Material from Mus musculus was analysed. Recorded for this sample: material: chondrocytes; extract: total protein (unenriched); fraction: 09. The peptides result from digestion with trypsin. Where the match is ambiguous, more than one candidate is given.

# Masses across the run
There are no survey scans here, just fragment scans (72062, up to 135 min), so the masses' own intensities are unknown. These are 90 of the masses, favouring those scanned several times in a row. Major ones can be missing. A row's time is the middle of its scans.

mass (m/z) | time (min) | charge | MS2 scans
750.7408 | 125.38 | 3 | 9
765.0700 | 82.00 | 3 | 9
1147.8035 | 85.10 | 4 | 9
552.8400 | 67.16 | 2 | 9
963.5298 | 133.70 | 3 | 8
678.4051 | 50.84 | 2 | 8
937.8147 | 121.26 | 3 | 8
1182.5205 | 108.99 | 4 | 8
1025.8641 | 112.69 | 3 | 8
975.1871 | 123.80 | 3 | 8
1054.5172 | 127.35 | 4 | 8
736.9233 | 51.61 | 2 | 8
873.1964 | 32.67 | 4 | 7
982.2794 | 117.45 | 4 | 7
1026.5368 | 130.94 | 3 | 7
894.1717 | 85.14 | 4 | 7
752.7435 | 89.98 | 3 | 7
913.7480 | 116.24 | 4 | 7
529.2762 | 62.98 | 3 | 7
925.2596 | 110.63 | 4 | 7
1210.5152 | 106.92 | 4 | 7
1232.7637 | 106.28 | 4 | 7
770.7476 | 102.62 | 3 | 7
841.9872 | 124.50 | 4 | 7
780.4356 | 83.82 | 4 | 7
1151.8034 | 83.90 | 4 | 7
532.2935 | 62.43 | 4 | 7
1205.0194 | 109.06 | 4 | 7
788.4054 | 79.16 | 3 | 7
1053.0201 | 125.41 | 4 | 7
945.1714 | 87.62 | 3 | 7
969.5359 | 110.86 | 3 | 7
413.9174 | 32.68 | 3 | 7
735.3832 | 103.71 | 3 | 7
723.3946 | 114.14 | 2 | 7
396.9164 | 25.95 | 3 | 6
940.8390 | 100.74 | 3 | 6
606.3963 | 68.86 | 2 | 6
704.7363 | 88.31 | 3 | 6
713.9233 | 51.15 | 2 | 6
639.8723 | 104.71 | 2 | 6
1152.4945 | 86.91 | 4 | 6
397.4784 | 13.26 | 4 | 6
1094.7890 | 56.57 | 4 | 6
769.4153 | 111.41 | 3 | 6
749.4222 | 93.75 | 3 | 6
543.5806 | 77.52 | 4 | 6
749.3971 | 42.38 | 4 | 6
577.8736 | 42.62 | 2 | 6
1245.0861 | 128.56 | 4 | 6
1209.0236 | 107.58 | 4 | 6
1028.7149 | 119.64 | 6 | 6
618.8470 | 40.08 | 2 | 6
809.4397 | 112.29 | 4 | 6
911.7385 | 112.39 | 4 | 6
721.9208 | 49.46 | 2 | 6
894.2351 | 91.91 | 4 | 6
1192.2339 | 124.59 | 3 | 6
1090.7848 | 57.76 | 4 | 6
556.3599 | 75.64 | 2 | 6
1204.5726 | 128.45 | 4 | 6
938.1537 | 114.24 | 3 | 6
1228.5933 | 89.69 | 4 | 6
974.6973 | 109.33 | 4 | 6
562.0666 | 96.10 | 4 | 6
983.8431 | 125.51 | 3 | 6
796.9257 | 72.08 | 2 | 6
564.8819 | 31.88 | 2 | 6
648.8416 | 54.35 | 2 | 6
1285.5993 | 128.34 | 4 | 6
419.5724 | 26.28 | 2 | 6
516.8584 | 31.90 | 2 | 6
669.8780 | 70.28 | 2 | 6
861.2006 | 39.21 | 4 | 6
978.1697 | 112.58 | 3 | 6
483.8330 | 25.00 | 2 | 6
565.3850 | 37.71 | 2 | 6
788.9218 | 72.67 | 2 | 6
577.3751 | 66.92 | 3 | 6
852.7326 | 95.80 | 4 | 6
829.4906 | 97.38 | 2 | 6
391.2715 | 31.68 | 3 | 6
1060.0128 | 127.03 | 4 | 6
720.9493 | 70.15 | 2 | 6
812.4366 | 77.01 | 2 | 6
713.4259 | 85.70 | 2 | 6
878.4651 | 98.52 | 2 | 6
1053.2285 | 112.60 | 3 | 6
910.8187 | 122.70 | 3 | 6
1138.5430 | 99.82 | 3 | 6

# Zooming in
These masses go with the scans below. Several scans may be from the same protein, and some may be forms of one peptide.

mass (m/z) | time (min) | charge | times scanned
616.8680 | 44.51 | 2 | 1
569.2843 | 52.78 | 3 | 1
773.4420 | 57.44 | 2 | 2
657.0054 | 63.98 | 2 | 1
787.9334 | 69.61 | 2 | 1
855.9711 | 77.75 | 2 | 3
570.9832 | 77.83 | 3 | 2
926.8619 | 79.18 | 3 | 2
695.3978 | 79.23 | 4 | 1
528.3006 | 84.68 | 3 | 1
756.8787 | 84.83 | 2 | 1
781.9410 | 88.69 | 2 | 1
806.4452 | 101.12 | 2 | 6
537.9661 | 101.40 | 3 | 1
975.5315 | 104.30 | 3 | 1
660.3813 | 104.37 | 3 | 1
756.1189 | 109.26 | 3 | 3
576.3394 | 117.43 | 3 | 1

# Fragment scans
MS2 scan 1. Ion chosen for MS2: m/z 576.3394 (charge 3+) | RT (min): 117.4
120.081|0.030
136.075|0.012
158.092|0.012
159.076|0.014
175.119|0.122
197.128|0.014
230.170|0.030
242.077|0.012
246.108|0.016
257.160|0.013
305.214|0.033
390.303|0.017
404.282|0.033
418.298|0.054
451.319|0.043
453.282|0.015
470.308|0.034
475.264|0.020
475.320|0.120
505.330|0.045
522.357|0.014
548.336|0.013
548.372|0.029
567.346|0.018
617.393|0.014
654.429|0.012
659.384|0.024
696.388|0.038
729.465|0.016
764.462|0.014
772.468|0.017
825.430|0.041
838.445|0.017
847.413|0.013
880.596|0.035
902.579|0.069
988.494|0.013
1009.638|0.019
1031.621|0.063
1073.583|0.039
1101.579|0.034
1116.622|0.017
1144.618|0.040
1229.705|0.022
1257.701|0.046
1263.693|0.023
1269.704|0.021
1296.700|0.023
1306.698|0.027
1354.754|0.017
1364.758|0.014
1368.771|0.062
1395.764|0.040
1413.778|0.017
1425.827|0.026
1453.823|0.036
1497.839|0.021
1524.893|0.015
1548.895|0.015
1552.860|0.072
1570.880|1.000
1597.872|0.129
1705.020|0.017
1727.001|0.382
Assigned peaks:
175.119,y1
470.308,y4
654.429,y6
880.596,y8
1031.621,y9
404.282,b1
567.346,b2
696.388,b3
847.413,b4
1073.583,b6
1144.618,b7
1257.701,b8
1354.754,b9
1453.823,b10
158.092,y1-NH3
257.160,y2-NH3
453.282,y4-NH3
1306.698,y11-NH3
1116.622,a7
1229.705,a8
1425.827,a10
1727.001,precursor
136.075,Y immonium
305.214,intact tag
Peptide call: [+304.2071]-VYEELLAIPVVR and a sodium ion in place of a proton (+21.982 Da), position not fixed by the fragments
Chance of being right: 90%
Protein: Bifunctional glutamate/proline--tRNA ligase (Eprs1, Q8CGC7)

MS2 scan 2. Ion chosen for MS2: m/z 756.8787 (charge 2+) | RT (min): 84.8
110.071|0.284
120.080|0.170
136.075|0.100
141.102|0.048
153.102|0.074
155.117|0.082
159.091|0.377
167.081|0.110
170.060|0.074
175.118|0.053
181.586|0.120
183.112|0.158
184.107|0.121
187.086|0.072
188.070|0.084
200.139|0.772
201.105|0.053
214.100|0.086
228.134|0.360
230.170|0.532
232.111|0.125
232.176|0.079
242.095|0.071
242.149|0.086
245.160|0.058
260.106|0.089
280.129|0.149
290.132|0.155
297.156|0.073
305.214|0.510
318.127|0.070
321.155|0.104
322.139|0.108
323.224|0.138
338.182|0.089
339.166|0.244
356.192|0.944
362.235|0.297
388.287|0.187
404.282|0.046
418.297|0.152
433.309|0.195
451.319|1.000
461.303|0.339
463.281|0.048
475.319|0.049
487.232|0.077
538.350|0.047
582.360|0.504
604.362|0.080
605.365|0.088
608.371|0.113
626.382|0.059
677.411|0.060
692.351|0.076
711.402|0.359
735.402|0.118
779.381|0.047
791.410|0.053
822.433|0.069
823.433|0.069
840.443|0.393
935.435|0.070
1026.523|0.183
Assigned peaks:
451.319,y1
582.360,y2
711.402,y3
840.443,y4
1026.523,y5
228.134,b2
356.192,b3
487.232,b4
433.309,y1-H2O
822.433,y4-H2O
338.182,b3-H2O
339.166,b3-NH3
200.139,a2
232.111,int. QM-CO
242.149,int. LQ
260.106,int. QM
290.132,int. MW-CO
318.127,int. MW
159.091,W immonium
305.214,intact tag
823.433,y4-H2O+i
Peptide call: NLQMWEEMK[+304.2071]
Chance of being right: 99%
Protein: Bifunctional glutamate/proline--tRNA ligase (Eprs1, Q8CGC7)

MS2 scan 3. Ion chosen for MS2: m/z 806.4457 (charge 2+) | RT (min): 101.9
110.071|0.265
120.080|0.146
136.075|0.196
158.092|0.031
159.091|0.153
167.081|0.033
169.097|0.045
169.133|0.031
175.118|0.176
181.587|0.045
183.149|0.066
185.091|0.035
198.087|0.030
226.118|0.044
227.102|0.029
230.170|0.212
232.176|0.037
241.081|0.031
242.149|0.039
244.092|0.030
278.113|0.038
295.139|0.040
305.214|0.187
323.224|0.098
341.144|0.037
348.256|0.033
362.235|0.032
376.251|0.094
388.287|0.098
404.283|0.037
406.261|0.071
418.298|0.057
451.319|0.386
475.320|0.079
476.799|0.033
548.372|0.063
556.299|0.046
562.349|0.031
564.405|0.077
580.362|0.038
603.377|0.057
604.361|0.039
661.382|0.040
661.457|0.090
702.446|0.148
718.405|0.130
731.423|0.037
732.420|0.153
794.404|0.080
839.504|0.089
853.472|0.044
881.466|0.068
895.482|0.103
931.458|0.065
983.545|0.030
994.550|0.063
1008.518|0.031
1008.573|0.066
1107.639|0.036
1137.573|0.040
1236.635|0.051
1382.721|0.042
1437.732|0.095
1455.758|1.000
Assigned peaks:
175.118,y1
731.423,y6
1008.518,y8
1137.573,y9
1236.635,y10
376.251,b1
475.320,b2
604.361,b3
718.405,b4
881.466,b5
994.550,b6
1107.639,b7
158.092,y1-NH3
348.256,a1
853.472,a5
136.075,Y immonium
305.214,intact tag
Peptide call: [+304.2071]-AVENYLIQMAR
Chance of being right: 99%
Protein: Programmed cell death protein 5 (Pdcd5, P56812)

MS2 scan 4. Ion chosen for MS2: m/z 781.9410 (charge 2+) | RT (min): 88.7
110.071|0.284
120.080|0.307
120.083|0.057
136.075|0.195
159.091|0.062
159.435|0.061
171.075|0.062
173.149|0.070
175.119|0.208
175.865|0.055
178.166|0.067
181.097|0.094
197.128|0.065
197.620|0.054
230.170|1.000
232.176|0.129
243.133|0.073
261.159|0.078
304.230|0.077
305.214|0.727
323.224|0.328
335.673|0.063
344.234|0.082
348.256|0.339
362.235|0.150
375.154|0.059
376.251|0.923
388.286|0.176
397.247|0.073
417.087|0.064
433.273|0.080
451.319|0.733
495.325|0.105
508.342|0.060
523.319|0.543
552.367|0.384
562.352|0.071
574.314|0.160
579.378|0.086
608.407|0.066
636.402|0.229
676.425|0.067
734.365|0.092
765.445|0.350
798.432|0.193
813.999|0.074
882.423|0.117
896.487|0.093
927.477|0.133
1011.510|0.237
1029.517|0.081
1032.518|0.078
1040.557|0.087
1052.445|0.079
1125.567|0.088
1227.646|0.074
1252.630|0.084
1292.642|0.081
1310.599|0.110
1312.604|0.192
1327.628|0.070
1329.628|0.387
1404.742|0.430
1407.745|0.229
Assigned peaks:
451.319,y1
552.367,y2
798.432,y4
927.477,y5
1040.557,y6
376.251,b1
523.319,b2
636.402,b3
765.445,b4
896.487,b5
1011.510,b6
348.256,a1
495.325,a2
608.407,a3
120.080,F immonium
305.214,intact tag
Peptide call: [+304.2071]-AFLEMDTK[+304.2071]
Chance of being right: 99%
Protein: Alpha-mannosidase 2 (Man2a1, P27046)

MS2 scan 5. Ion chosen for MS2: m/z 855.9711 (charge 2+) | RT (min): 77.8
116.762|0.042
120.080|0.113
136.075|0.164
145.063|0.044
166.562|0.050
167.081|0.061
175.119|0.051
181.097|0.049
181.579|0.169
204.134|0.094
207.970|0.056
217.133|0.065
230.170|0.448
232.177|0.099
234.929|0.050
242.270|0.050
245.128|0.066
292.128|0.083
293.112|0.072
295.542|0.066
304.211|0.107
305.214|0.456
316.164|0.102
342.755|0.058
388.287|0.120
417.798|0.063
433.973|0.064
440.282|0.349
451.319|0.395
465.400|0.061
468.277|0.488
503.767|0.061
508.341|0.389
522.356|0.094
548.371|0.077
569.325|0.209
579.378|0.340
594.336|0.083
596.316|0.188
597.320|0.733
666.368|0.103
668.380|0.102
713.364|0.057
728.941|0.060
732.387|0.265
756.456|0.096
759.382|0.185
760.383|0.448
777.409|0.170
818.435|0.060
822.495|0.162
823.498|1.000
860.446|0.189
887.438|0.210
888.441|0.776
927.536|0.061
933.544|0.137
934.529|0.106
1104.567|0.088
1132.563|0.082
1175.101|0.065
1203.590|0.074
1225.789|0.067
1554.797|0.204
Assigned peaks:
451.319,y1
508.341,y2
579.378,y3
823.498,y5
468.277,b1
597.320,b2
760.383,b3
888.441,b4
1132.563,b6
1203.590,b7
934.529,y6-NH3
440.282,a1
569.325,a2
732.387,a3
860.446,a4
1104.567,a6
217.133,int. PF-CO
245.128,int. PF
292.128,int. YQ
293.112,int. EY
316.164,int. PFA
120.080,F immonium
136.075,Y immonium
305.214,intact tag
Peptide call: [+304.2071]-YEYQPFAGK[+304.2071]
Chance of being right: 99%
Protein: WD repeat-containing protein 1 (Wdr1, O88342)

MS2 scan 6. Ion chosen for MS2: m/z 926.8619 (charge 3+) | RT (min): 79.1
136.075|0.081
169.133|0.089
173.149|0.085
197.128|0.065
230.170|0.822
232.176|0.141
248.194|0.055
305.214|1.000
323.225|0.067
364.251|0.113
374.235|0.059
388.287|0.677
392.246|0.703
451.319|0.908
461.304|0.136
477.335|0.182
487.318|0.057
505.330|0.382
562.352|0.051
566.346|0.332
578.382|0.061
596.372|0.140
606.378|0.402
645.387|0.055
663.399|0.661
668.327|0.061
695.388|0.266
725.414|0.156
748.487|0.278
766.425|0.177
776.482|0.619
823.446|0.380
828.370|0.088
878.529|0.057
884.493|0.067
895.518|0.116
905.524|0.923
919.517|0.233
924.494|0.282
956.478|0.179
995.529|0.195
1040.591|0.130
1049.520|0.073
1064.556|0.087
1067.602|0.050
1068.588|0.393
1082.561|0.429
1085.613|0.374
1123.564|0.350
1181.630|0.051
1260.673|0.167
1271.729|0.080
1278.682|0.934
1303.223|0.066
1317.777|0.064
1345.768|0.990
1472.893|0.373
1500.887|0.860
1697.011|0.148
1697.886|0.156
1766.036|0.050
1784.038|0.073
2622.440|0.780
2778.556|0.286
Assigned peaks:
451.319,y1
566.346,y2
695.388,y3
766.425,y4
823.446,y5
924.494,y6
995.529,y7
1082.561,y8
1181.630,y9
1278.682,y10
392.246,b1
505.330,b2
606.378,b3
663.399,b4
776.482,b5
905.524,b6
1068.588,b7
1500.887,b8
1697.011,b10
1784.038,b11
1064.556,y8-H2O
1260.673,y10-H2O
487.318,b2-H2O
645.387,b4-H2O
1766.036,b11-H2O
364.251,a1
477.335,a2
578.382,a3
748.487,a5
1040.591,a7
1472.893,a8
2778.556,precursor
169.133,int. PV-CO
197.128,int. PV
596.372,int. YK[+304.2071]
725.414,int. EYK[+304.2071]
136.075,Y immonium
305.214,intact tag
Peptide call: [+304.2071]-SLTGIEYK[+304.2071]PVSATGAEDK[+304.2071]
Chance of being right: 99%
Protein: Bifunctional glutamate/proline--tRNA ligase (Eprs1, Q8CGC7)

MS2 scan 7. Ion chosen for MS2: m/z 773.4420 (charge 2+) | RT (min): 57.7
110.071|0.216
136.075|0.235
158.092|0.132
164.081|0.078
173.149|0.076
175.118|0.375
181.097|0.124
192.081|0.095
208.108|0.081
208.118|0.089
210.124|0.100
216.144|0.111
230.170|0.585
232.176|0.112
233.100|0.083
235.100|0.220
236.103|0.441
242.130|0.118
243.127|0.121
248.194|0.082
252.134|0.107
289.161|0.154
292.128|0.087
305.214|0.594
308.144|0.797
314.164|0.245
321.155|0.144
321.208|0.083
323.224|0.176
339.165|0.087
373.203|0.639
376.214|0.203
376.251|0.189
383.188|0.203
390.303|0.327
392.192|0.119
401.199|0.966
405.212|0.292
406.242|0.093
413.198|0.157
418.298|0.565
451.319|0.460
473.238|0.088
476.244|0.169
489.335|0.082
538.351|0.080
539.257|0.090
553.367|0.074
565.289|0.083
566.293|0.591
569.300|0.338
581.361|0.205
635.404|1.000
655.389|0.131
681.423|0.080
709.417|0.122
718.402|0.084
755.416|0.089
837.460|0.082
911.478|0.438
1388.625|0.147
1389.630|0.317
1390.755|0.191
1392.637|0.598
Assigned peaks:
451.319,y1
538.351,y2
635.404,y3
837.460,y5
418.298,b1
581.361,b2
709.417,b3
911.478,b5
390.303,a1
553.367,a2
681.423,a3
136.075,Y immonium
305.214,intact tag
Peptide call: [+304.2071]-LYQSDPSK[+304.2071]
Chance of being right: 99%
Protein: Alpha-mannosidase 2 (Man2a1, P27046)

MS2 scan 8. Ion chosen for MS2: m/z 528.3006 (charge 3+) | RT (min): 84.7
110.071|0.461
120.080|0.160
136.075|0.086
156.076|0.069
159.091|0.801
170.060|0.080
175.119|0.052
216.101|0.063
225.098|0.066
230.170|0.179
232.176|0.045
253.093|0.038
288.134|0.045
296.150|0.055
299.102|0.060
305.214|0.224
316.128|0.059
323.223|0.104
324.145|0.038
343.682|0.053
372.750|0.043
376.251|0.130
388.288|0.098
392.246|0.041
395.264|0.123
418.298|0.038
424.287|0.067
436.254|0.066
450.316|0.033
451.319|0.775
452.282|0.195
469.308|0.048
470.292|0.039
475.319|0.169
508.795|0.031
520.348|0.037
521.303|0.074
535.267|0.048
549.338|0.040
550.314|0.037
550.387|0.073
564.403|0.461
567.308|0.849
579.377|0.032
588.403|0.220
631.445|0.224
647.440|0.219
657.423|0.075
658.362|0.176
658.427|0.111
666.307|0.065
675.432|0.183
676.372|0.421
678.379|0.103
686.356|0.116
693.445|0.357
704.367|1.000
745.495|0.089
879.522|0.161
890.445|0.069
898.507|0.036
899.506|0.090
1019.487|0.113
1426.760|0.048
Assigned peaks:
451.319,y1
564.403,y2
693.445,y3
879.522,y4
508.795,y5²⁺
452.282,b1
567.308,b2
704.367,b3
890.445,b4
1019.487,b5
675.432,y3-H2O
686.356,b3-H2O
343.682,b3-H2O²⁺
424.287,a1
676.372,a3
225.098,int. N[+0.9840]H-CO
253.093,int. N[+0.9840]H
288.134,int. WE-CO
296.150,int. HW-CO
316.128,int. WE
324.145,int. HW
110.071,H immonium
120.080,F immonium
159.091,W immonium
305.214,intact tag
Peptide call: [+304.2071]-FN[+0.9840]HWELK[+304.2071]
Chance of being right: 99%
Protein: Bifunctional glutamate/proline--tRNA ligase (Eprs1, Q8CGC7)

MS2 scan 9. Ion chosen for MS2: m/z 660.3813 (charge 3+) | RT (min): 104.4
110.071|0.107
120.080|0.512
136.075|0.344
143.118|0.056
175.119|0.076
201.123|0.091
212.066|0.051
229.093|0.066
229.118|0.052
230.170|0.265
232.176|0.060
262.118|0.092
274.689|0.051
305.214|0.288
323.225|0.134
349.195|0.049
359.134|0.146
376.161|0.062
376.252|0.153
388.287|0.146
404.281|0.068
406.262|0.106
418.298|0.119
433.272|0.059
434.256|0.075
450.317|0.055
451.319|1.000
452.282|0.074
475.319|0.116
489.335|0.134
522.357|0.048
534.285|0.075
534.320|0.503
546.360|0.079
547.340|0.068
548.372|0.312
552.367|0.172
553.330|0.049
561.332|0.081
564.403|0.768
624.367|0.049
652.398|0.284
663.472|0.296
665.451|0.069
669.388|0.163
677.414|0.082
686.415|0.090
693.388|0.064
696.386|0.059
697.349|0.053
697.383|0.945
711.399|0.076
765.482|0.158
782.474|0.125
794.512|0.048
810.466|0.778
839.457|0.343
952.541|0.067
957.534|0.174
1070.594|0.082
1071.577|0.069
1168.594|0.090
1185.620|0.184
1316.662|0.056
Assigned peaks:
451.319,y1
564.403,y2
663.472,y3
794.512,y4
406.262,b1
534.320,b2
697.383,b3
810.466,b4
957.534,b5
1071.577,b6
1185.620,b7
1316.662,b8
1168.594,b7-NH3
669.388,a3
782.474,a4
229.093,int. NN
262.118,int. FN
376.161,int. FNN
120.080,F immonium
136.075,Y immonium
305.214,intact tag
Peptide call: [+304.2071]-TQYIFNNMVLK[+304.2071]
Chance of being right: 99%
Protein: Alpha-mannosidase 2 (Man2a1, P27046)

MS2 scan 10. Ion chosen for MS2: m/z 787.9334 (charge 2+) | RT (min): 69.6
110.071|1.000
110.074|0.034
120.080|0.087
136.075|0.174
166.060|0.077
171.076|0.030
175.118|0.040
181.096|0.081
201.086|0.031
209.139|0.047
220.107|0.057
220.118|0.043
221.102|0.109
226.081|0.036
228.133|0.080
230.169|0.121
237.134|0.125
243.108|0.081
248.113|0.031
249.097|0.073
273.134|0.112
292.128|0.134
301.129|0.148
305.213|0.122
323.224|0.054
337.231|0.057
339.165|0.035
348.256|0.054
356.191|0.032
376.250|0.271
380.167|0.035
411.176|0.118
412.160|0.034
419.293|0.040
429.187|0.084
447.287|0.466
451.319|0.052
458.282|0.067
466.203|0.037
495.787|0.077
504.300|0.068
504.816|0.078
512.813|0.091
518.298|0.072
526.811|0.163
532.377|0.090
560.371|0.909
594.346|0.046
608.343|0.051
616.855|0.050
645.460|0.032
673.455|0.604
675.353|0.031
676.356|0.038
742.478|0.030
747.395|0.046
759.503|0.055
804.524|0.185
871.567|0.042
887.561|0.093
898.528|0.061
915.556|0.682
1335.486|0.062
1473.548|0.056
Assigned peaks:
376.250,b1
447.287,b2
560.371,b3
673.455,b4
915.556,b6
526.811,b7²⁺
608.343,b8²⁺
898.528,b6-NH3
518.298,b7-NH3²⁺
348.256,a1
419.293,a2
532.377,a3
645.460,a4
887.561,a6
228.133,int. LN
243.108,int. NQ
273.134,int. HY-CO
292.128,int. YQ
301.129,int. HY
356.191,int. LNQ
380.167,int. NQH
429.187,int. QHY
110.071,H immonium
136.075,Y immonium
305.213,intact tag
Peptide call: [+304.2071]-AALLNQHYQVN
Chance of being right: 98%
Protein: Bifunctional glutamate/proline--tRNA ligase (Eprs1, Q8CGC7)

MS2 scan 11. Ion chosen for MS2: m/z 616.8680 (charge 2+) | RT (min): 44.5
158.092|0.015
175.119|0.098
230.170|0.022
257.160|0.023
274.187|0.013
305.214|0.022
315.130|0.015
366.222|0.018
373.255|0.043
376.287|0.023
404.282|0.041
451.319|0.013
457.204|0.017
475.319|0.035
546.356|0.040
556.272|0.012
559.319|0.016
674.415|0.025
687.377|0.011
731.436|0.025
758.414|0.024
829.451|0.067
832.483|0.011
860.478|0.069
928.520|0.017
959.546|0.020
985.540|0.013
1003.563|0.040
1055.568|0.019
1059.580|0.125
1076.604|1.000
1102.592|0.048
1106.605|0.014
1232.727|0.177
Assigned peaks:
175.119,y1
274.187,y2
373.255,y3
559.319,y5
687.377,y6
758.414,y7
829.451,y8
404.282,b1
475.319,b2
546.356,b3
674.415,b4
731.436,b5
860.478,b6
959.546,b7
158.092,y1-NH3
257.160,y2-NH3
376.287,a1
832.483,a6
1232.727,precursor
315.130,int. QGE
305.214,intact tag
Peptide call: [+304.2071]-VAAQGEVVR
Chance of being right: 99%
Protein: Bifunctional glutamate/proline--tRNA ligase (Eprs1, Q8CGC7)

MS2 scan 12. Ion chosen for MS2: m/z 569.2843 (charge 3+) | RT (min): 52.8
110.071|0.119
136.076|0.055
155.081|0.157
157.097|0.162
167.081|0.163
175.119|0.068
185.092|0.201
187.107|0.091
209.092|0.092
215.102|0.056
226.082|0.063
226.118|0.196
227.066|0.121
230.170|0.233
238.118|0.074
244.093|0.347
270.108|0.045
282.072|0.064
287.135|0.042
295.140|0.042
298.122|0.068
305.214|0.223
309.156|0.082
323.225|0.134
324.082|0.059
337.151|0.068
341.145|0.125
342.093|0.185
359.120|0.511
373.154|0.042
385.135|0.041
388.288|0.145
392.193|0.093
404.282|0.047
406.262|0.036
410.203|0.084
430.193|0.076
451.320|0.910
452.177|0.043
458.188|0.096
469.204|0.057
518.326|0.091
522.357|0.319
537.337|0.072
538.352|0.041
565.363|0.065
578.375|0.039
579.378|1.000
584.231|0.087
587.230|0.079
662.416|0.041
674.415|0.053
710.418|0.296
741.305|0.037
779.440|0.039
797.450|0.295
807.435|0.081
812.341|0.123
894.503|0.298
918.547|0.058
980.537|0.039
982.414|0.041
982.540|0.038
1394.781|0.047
Assigned peaks:
451.320,y1
522.357,y2
579.378,y3
710.418,y4
797.450,y5
894.503,y6
244.093,b2
359.120,b3
458.188,b4
587.230,b5
741.305,b7
812.341,b8
779.440,y5-H2O
226.082,b2-H2O
227.066,b2-NH3
342.093,b3-NH3
430.193,a4
155.081,int. PG
157.097,int. PS-CO
167.081,int. PS-H2O
185.092,int. PS
187.107,int. DV-CO
215.102,int. DV
226.118,int. PGA
373.154,int. PSMG
410.203,int. PGAPS
305.214,intact tag
Peptide call: DQDVEPGAPSMGAK[+304.2071]
Chance of being right: 99%
Protein: Bifunctional glutamate/proline--tRNA ligase (Eprs1, Q8CGC7)

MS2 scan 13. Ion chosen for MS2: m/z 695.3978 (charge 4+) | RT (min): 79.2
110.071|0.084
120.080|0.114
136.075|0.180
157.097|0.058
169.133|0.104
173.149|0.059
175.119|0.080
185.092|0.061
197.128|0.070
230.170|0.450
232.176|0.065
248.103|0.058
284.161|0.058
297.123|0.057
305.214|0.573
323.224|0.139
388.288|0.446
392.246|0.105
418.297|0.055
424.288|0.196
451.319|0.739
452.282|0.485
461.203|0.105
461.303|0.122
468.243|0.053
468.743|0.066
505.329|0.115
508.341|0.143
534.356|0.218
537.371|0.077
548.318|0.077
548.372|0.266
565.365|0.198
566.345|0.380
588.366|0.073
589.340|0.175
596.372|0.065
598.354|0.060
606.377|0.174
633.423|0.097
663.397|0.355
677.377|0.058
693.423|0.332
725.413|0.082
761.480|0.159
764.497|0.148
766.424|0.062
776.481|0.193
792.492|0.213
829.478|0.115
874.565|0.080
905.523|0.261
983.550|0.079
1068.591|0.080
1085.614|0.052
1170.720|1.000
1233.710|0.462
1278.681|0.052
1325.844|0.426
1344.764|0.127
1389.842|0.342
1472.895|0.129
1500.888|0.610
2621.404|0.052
Same neutral mass as scan 6, in a different charge state and at about the same time. Shared peaks include that scan's b5, b6, b7, b8, y1, y2, y4 and y10.
Assigned peaks:
451.319,y1
566.345,y2
766.424,y4
1278.681,y10
392.246,b1
505.329,b2
606.377,b3
663.397,b4
776.481,b5
905.523,b6
1068.591,b7
1500.888,b8
677.377,y3-H2O
588.366,b3-H2O
1472.895,a8
284.161,int. PVS
693.423,int. YK[+304.2071]P
725.413,int. EYK[+304.2071]
792.492,int. YK[+304.2071]PV
136.075,Y immonium
305.214,intact tag
Peptide call: [+304.2071]-SLTGIEYK[+304.2071]PVSATGAEDK[+304.2071]
Chance of being right: 99%
Protein: Bifunctional glutamate/proline--tRNA ligase (Eprs1, Q8CGC7)

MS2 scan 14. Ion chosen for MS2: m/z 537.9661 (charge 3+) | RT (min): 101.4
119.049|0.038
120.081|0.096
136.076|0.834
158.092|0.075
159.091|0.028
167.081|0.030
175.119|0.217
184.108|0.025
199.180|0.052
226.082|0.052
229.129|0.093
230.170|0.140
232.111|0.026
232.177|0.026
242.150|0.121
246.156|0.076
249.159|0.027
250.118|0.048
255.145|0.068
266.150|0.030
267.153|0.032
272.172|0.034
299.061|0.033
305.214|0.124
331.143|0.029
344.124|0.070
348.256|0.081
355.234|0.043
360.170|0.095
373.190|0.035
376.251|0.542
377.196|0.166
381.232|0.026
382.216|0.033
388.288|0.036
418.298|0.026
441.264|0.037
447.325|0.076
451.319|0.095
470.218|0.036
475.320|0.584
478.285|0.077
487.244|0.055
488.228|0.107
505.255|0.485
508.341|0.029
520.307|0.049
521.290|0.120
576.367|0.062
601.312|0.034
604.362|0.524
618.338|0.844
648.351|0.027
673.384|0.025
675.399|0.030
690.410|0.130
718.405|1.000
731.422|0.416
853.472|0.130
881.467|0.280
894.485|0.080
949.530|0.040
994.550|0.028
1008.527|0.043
The same neutral mass as scan 3, at another charge. Shared peaks include scan 3's b2, b3, b4, b5, b6, y1, y6 and y8.
Assigned peaks:
175.119,y1
246.156,y2
377.196,y3
505.255,y4
618.338,y5
731.422,y6
894.485,y7
1008.527,y8
376.251,b1
475.320,b2
604.362,b3
718.405,b4
881.467,b5
994.550,b6
158.092,y1-NH3
229.129,y2-NH3
360.170,y3-NH3
487.244,y4-H2O
488.228,y4-NH3
601.312,y5-NH3
348.256,a1
447.325,a2
576.367,a3
690.410,a4
853.472,a5
242.150,int. IQ
331.143,int. QMA
355.234,int. LIQ
373.190,int. IQM
136.076,Y immonium
305.214,intact tag
Peptide call: [+304.2071]-AVENYLIQMAR
Chance of being right: 99%
Protein: Programmed cell death protein 5 (Pdcd5, P56812)

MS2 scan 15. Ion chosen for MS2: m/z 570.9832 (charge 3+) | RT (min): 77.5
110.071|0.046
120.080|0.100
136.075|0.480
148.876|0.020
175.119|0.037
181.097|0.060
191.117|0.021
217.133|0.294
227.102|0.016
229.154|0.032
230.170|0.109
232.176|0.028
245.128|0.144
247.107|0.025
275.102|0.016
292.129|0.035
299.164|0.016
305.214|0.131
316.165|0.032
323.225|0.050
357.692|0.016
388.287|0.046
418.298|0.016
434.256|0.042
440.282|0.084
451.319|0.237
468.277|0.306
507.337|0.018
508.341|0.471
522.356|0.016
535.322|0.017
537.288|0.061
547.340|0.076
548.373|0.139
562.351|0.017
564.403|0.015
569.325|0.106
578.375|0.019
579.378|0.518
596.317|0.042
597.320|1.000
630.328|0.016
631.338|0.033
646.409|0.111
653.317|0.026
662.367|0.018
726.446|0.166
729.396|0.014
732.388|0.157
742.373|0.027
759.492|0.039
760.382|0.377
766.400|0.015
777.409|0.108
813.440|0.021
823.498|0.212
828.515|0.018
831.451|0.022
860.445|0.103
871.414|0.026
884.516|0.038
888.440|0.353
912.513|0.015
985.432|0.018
The same neutral mass as scan 5, in a different charge state and at about the same time. The peaks in common include scan 5's b1, b2, b3, b4, y1, y2, y3 and y5.
Assigned peaks:
451.319,y1
508.341,y2
579.378,y3
726.446,y4
823.498,y5
468.277,b1
597.320,b2
760.382,b3
888.440,b4
562.351,y3-NH3
742.373,b3-H2O
871.414,b4-NH3
440.282,a1
569.325,a2
732.388,a3
860.445,a4
217.133,int. PF-CO
245.128,int. PF
292.129,int. YQ
316.165,int. PFA
120.080,F immonium
136.075,Y immonium
305.214,intact tag
Peptide call: [+304.2071]-YEYQPFAGK[+304.2071]
Chance of being right: 99%
Protein: WD repeat-containing protein 1 (Wdr1, O88342)

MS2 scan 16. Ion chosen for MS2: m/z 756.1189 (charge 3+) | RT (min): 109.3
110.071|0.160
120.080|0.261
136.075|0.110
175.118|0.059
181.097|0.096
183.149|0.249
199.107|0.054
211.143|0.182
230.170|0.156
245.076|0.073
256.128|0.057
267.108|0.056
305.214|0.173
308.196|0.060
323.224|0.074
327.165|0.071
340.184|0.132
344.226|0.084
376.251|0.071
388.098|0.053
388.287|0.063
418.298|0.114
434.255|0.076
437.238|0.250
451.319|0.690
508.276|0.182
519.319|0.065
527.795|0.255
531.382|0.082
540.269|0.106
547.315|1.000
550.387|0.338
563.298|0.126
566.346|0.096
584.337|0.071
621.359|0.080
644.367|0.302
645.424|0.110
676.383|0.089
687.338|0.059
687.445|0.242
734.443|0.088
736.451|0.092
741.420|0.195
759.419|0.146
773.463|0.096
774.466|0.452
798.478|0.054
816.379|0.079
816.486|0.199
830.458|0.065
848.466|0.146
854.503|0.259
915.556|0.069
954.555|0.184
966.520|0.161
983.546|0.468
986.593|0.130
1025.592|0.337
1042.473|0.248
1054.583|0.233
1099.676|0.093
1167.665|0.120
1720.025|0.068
Assigned peaks:
451.319,y1
550.387,y2
687.445,y3
344.226,y3²⁺
816.486,y4
915.556,y5
986.593,y6
1099.676,y7
1720.025,y13
376.251,b1
547.315,b3
644.367,b4
741.420,b5
854.503,b6
983.546,b7
1054.583,b8
1167.665,b9
798.478,y4-H2O
966.520,b7-NH3
519.319,a3
183.149,int. PL-CO
211.143,int. PL
267.108,int. EH
308.196,int. PPL
340.184,int. PLE
437.238,int. PPLE
508.276,int. PPLEA
621.359,int. PPLEAL
110.071,H immonium
305.214,intact tag
Peptide call: [+304.2071]-AGNPPLEALLAVEHVK[+304.2071]
Chance of being right: 99%
Protein: Bifunctional glutamate/proline--tRNA ligase (Eprs1, Q8CGC7)

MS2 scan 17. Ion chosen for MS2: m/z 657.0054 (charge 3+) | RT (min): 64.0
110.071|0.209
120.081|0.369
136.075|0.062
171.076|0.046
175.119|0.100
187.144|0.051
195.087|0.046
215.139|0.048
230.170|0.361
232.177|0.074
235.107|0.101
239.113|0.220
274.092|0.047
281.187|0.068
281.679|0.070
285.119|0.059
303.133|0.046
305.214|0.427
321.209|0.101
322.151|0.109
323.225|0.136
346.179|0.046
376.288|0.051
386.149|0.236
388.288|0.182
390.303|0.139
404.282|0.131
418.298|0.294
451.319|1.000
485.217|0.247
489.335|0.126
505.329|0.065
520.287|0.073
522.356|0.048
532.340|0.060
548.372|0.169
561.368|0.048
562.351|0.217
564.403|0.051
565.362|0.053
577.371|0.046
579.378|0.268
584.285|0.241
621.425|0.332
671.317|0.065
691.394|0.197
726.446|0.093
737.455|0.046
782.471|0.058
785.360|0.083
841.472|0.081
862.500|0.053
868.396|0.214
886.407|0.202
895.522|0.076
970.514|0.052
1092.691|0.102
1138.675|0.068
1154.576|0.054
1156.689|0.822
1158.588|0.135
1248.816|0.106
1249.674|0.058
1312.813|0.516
Assigned peaks:
451.319,y1
579.378,y2
726.446,y3
841.472,y4
970.514,y5
239.113,b2
386.149,b3
485.217,b4
584.285,b5
671.317,b6
785.360,b7
886.407,b8
561.368,y2-H2O
562.351,y2-NH3
281.679,y2-NH3²⁺
322.151,b3-CH4SO
520.287,b5-CH4SO
868.396,b8-H2O
346.179,int. M[+15.9949]VV
110.071,H immonium
120.081,F immonium
305.214,intact tag
Peptide call: THM[+15.9949]VVSNTLEDFQK[+304.2071]
Chance of being right: 99%
Protein: Bifunctional glutamate/proline--tRNA ligase (Eprs1, Q8CGC7)

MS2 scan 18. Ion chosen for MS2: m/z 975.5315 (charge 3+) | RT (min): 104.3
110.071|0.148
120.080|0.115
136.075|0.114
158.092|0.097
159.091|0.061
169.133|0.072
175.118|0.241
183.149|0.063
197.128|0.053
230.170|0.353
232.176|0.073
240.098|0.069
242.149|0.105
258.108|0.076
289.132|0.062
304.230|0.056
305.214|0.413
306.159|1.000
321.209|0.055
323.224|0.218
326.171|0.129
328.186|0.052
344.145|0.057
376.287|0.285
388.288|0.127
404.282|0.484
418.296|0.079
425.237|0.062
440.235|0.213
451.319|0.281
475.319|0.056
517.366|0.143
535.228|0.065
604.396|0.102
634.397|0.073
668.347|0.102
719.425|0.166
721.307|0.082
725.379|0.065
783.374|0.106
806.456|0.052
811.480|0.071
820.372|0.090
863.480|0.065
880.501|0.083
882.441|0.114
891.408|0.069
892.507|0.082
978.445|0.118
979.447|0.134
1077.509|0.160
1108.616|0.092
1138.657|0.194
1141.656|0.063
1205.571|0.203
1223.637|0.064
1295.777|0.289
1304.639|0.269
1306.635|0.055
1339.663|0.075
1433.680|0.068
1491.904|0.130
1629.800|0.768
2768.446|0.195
Assigned peaks:
175.118,y1
306.159,y2
535.228,y4
721.307,y5
820.372,y6
891.408,y7
978.445,y8
1077.509,y9
1205.571,y10
1304.639,y11
1433.680,y12
1629.800,y14
404.282,b1
517.366,b2
604.396,b3
719.425,b4
806.456,b5
863.480,b6
1295.777,b7
1491.904,b9
158.092,y1-NH3
289.132,y2-NH3
376.287,a1
169.133,int. PV-CO
197.128,int. PV
326.171,int. PVE
328.186,int. VEV
425.237,int. PVEV
159.091,W immonium
305.214,intact tag
979.447,y8+i
Peptide call: [+304.2071]-VLSDSGK[+304.2071]PVEVQVSAVWNDMR
Chance of being right: 99%
Protein: Alpha-mannosidase 2 (Man2a1, P27046)

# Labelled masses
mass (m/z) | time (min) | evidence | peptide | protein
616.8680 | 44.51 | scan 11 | [+304.2071]-VAAQGEVVR | Eprs1
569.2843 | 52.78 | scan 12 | DQDVEPGAPSMGAK[+304.2071] | Eprs1
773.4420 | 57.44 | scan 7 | [+304.2071]-LYQSDPSK[+304.2071] | Man2a1
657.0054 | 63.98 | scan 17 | THM[+15.9949]VVSNTLEDFQK[+304.2071] | Eprs1
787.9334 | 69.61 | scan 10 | [+304.2071]-AALLNQHYQVN | Eprs1
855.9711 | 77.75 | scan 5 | [+304.2071]-YEYQPFAGK[+304.2071] | Wdr1
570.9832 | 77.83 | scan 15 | [+304.2071]-YEYQPFAGK[+304.2071] | Wdr1
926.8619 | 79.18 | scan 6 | [+304.2071]-SLTGIEYK[+304.2071]PVSATGAEDK[+304.2071] | Eprs1
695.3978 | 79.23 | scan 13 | [+304.2071]-SLTGIEYK[+304.2071]PVSATGAEDK[+304.2071] | Eprs1
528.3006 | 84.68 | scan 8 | [+304.2071]-FN[+0.9840]HWELK[+304.2071] | Eprs1
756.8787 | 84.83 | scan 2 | NLQMWEEMK[+304.2071] | Eprs1
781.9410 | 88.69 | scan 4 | [+304.2071]-AFLEMDTK[+304.2071] | Man2a1
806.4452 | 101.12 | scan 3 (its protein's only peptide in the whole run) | [+304.2071]-AVENYLIQMAR | Pdcd5 (rests on one peptide)
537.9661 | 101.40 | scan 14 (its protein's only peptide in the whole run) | [+304.2071]-AVENYLIQMAR | Pdcd5 (rests on one peptide)
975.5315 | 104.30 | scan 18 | [+304.2071]-VLSDSGK[+304.2071]PVEVQVSAVWNDMR | Man2a1
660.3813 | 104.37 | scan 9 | [+304.2071]-TQYIFNNMVLK[+304.2071] | Man2a1
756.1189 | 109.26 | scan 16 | [+304.2071]-AGNPPLEALLAVEHVK[+304.2071] | Eprs1
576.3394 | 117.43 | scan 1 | [+304.2071]-VYEELLAIPVVR + a sodium ion in place of a proton (+21.982 Da) (site open) | Eprs1

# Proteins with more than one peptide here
- Scans 1, 2, 6, 8, 10, 11, 12, 13, 16 and 17: 9 peptides of Bifunctional glutamate/proline--tRNA ligase (Eprs1, Q8CGC7). These scans cover residues 10-25, 217-227, 319-327, 830-838, 944-961, 1196-1207, 1355-1361, 1422-1435 and 1464-1477 of its 1512 residues.
- Scans 4, 7, 9 and 18: 4 peptides of Alpha-mannosidase 2 (Man2a1, P27046). These scans cover residues 191-201, 612-627 and 675-695 of its 1150 residues.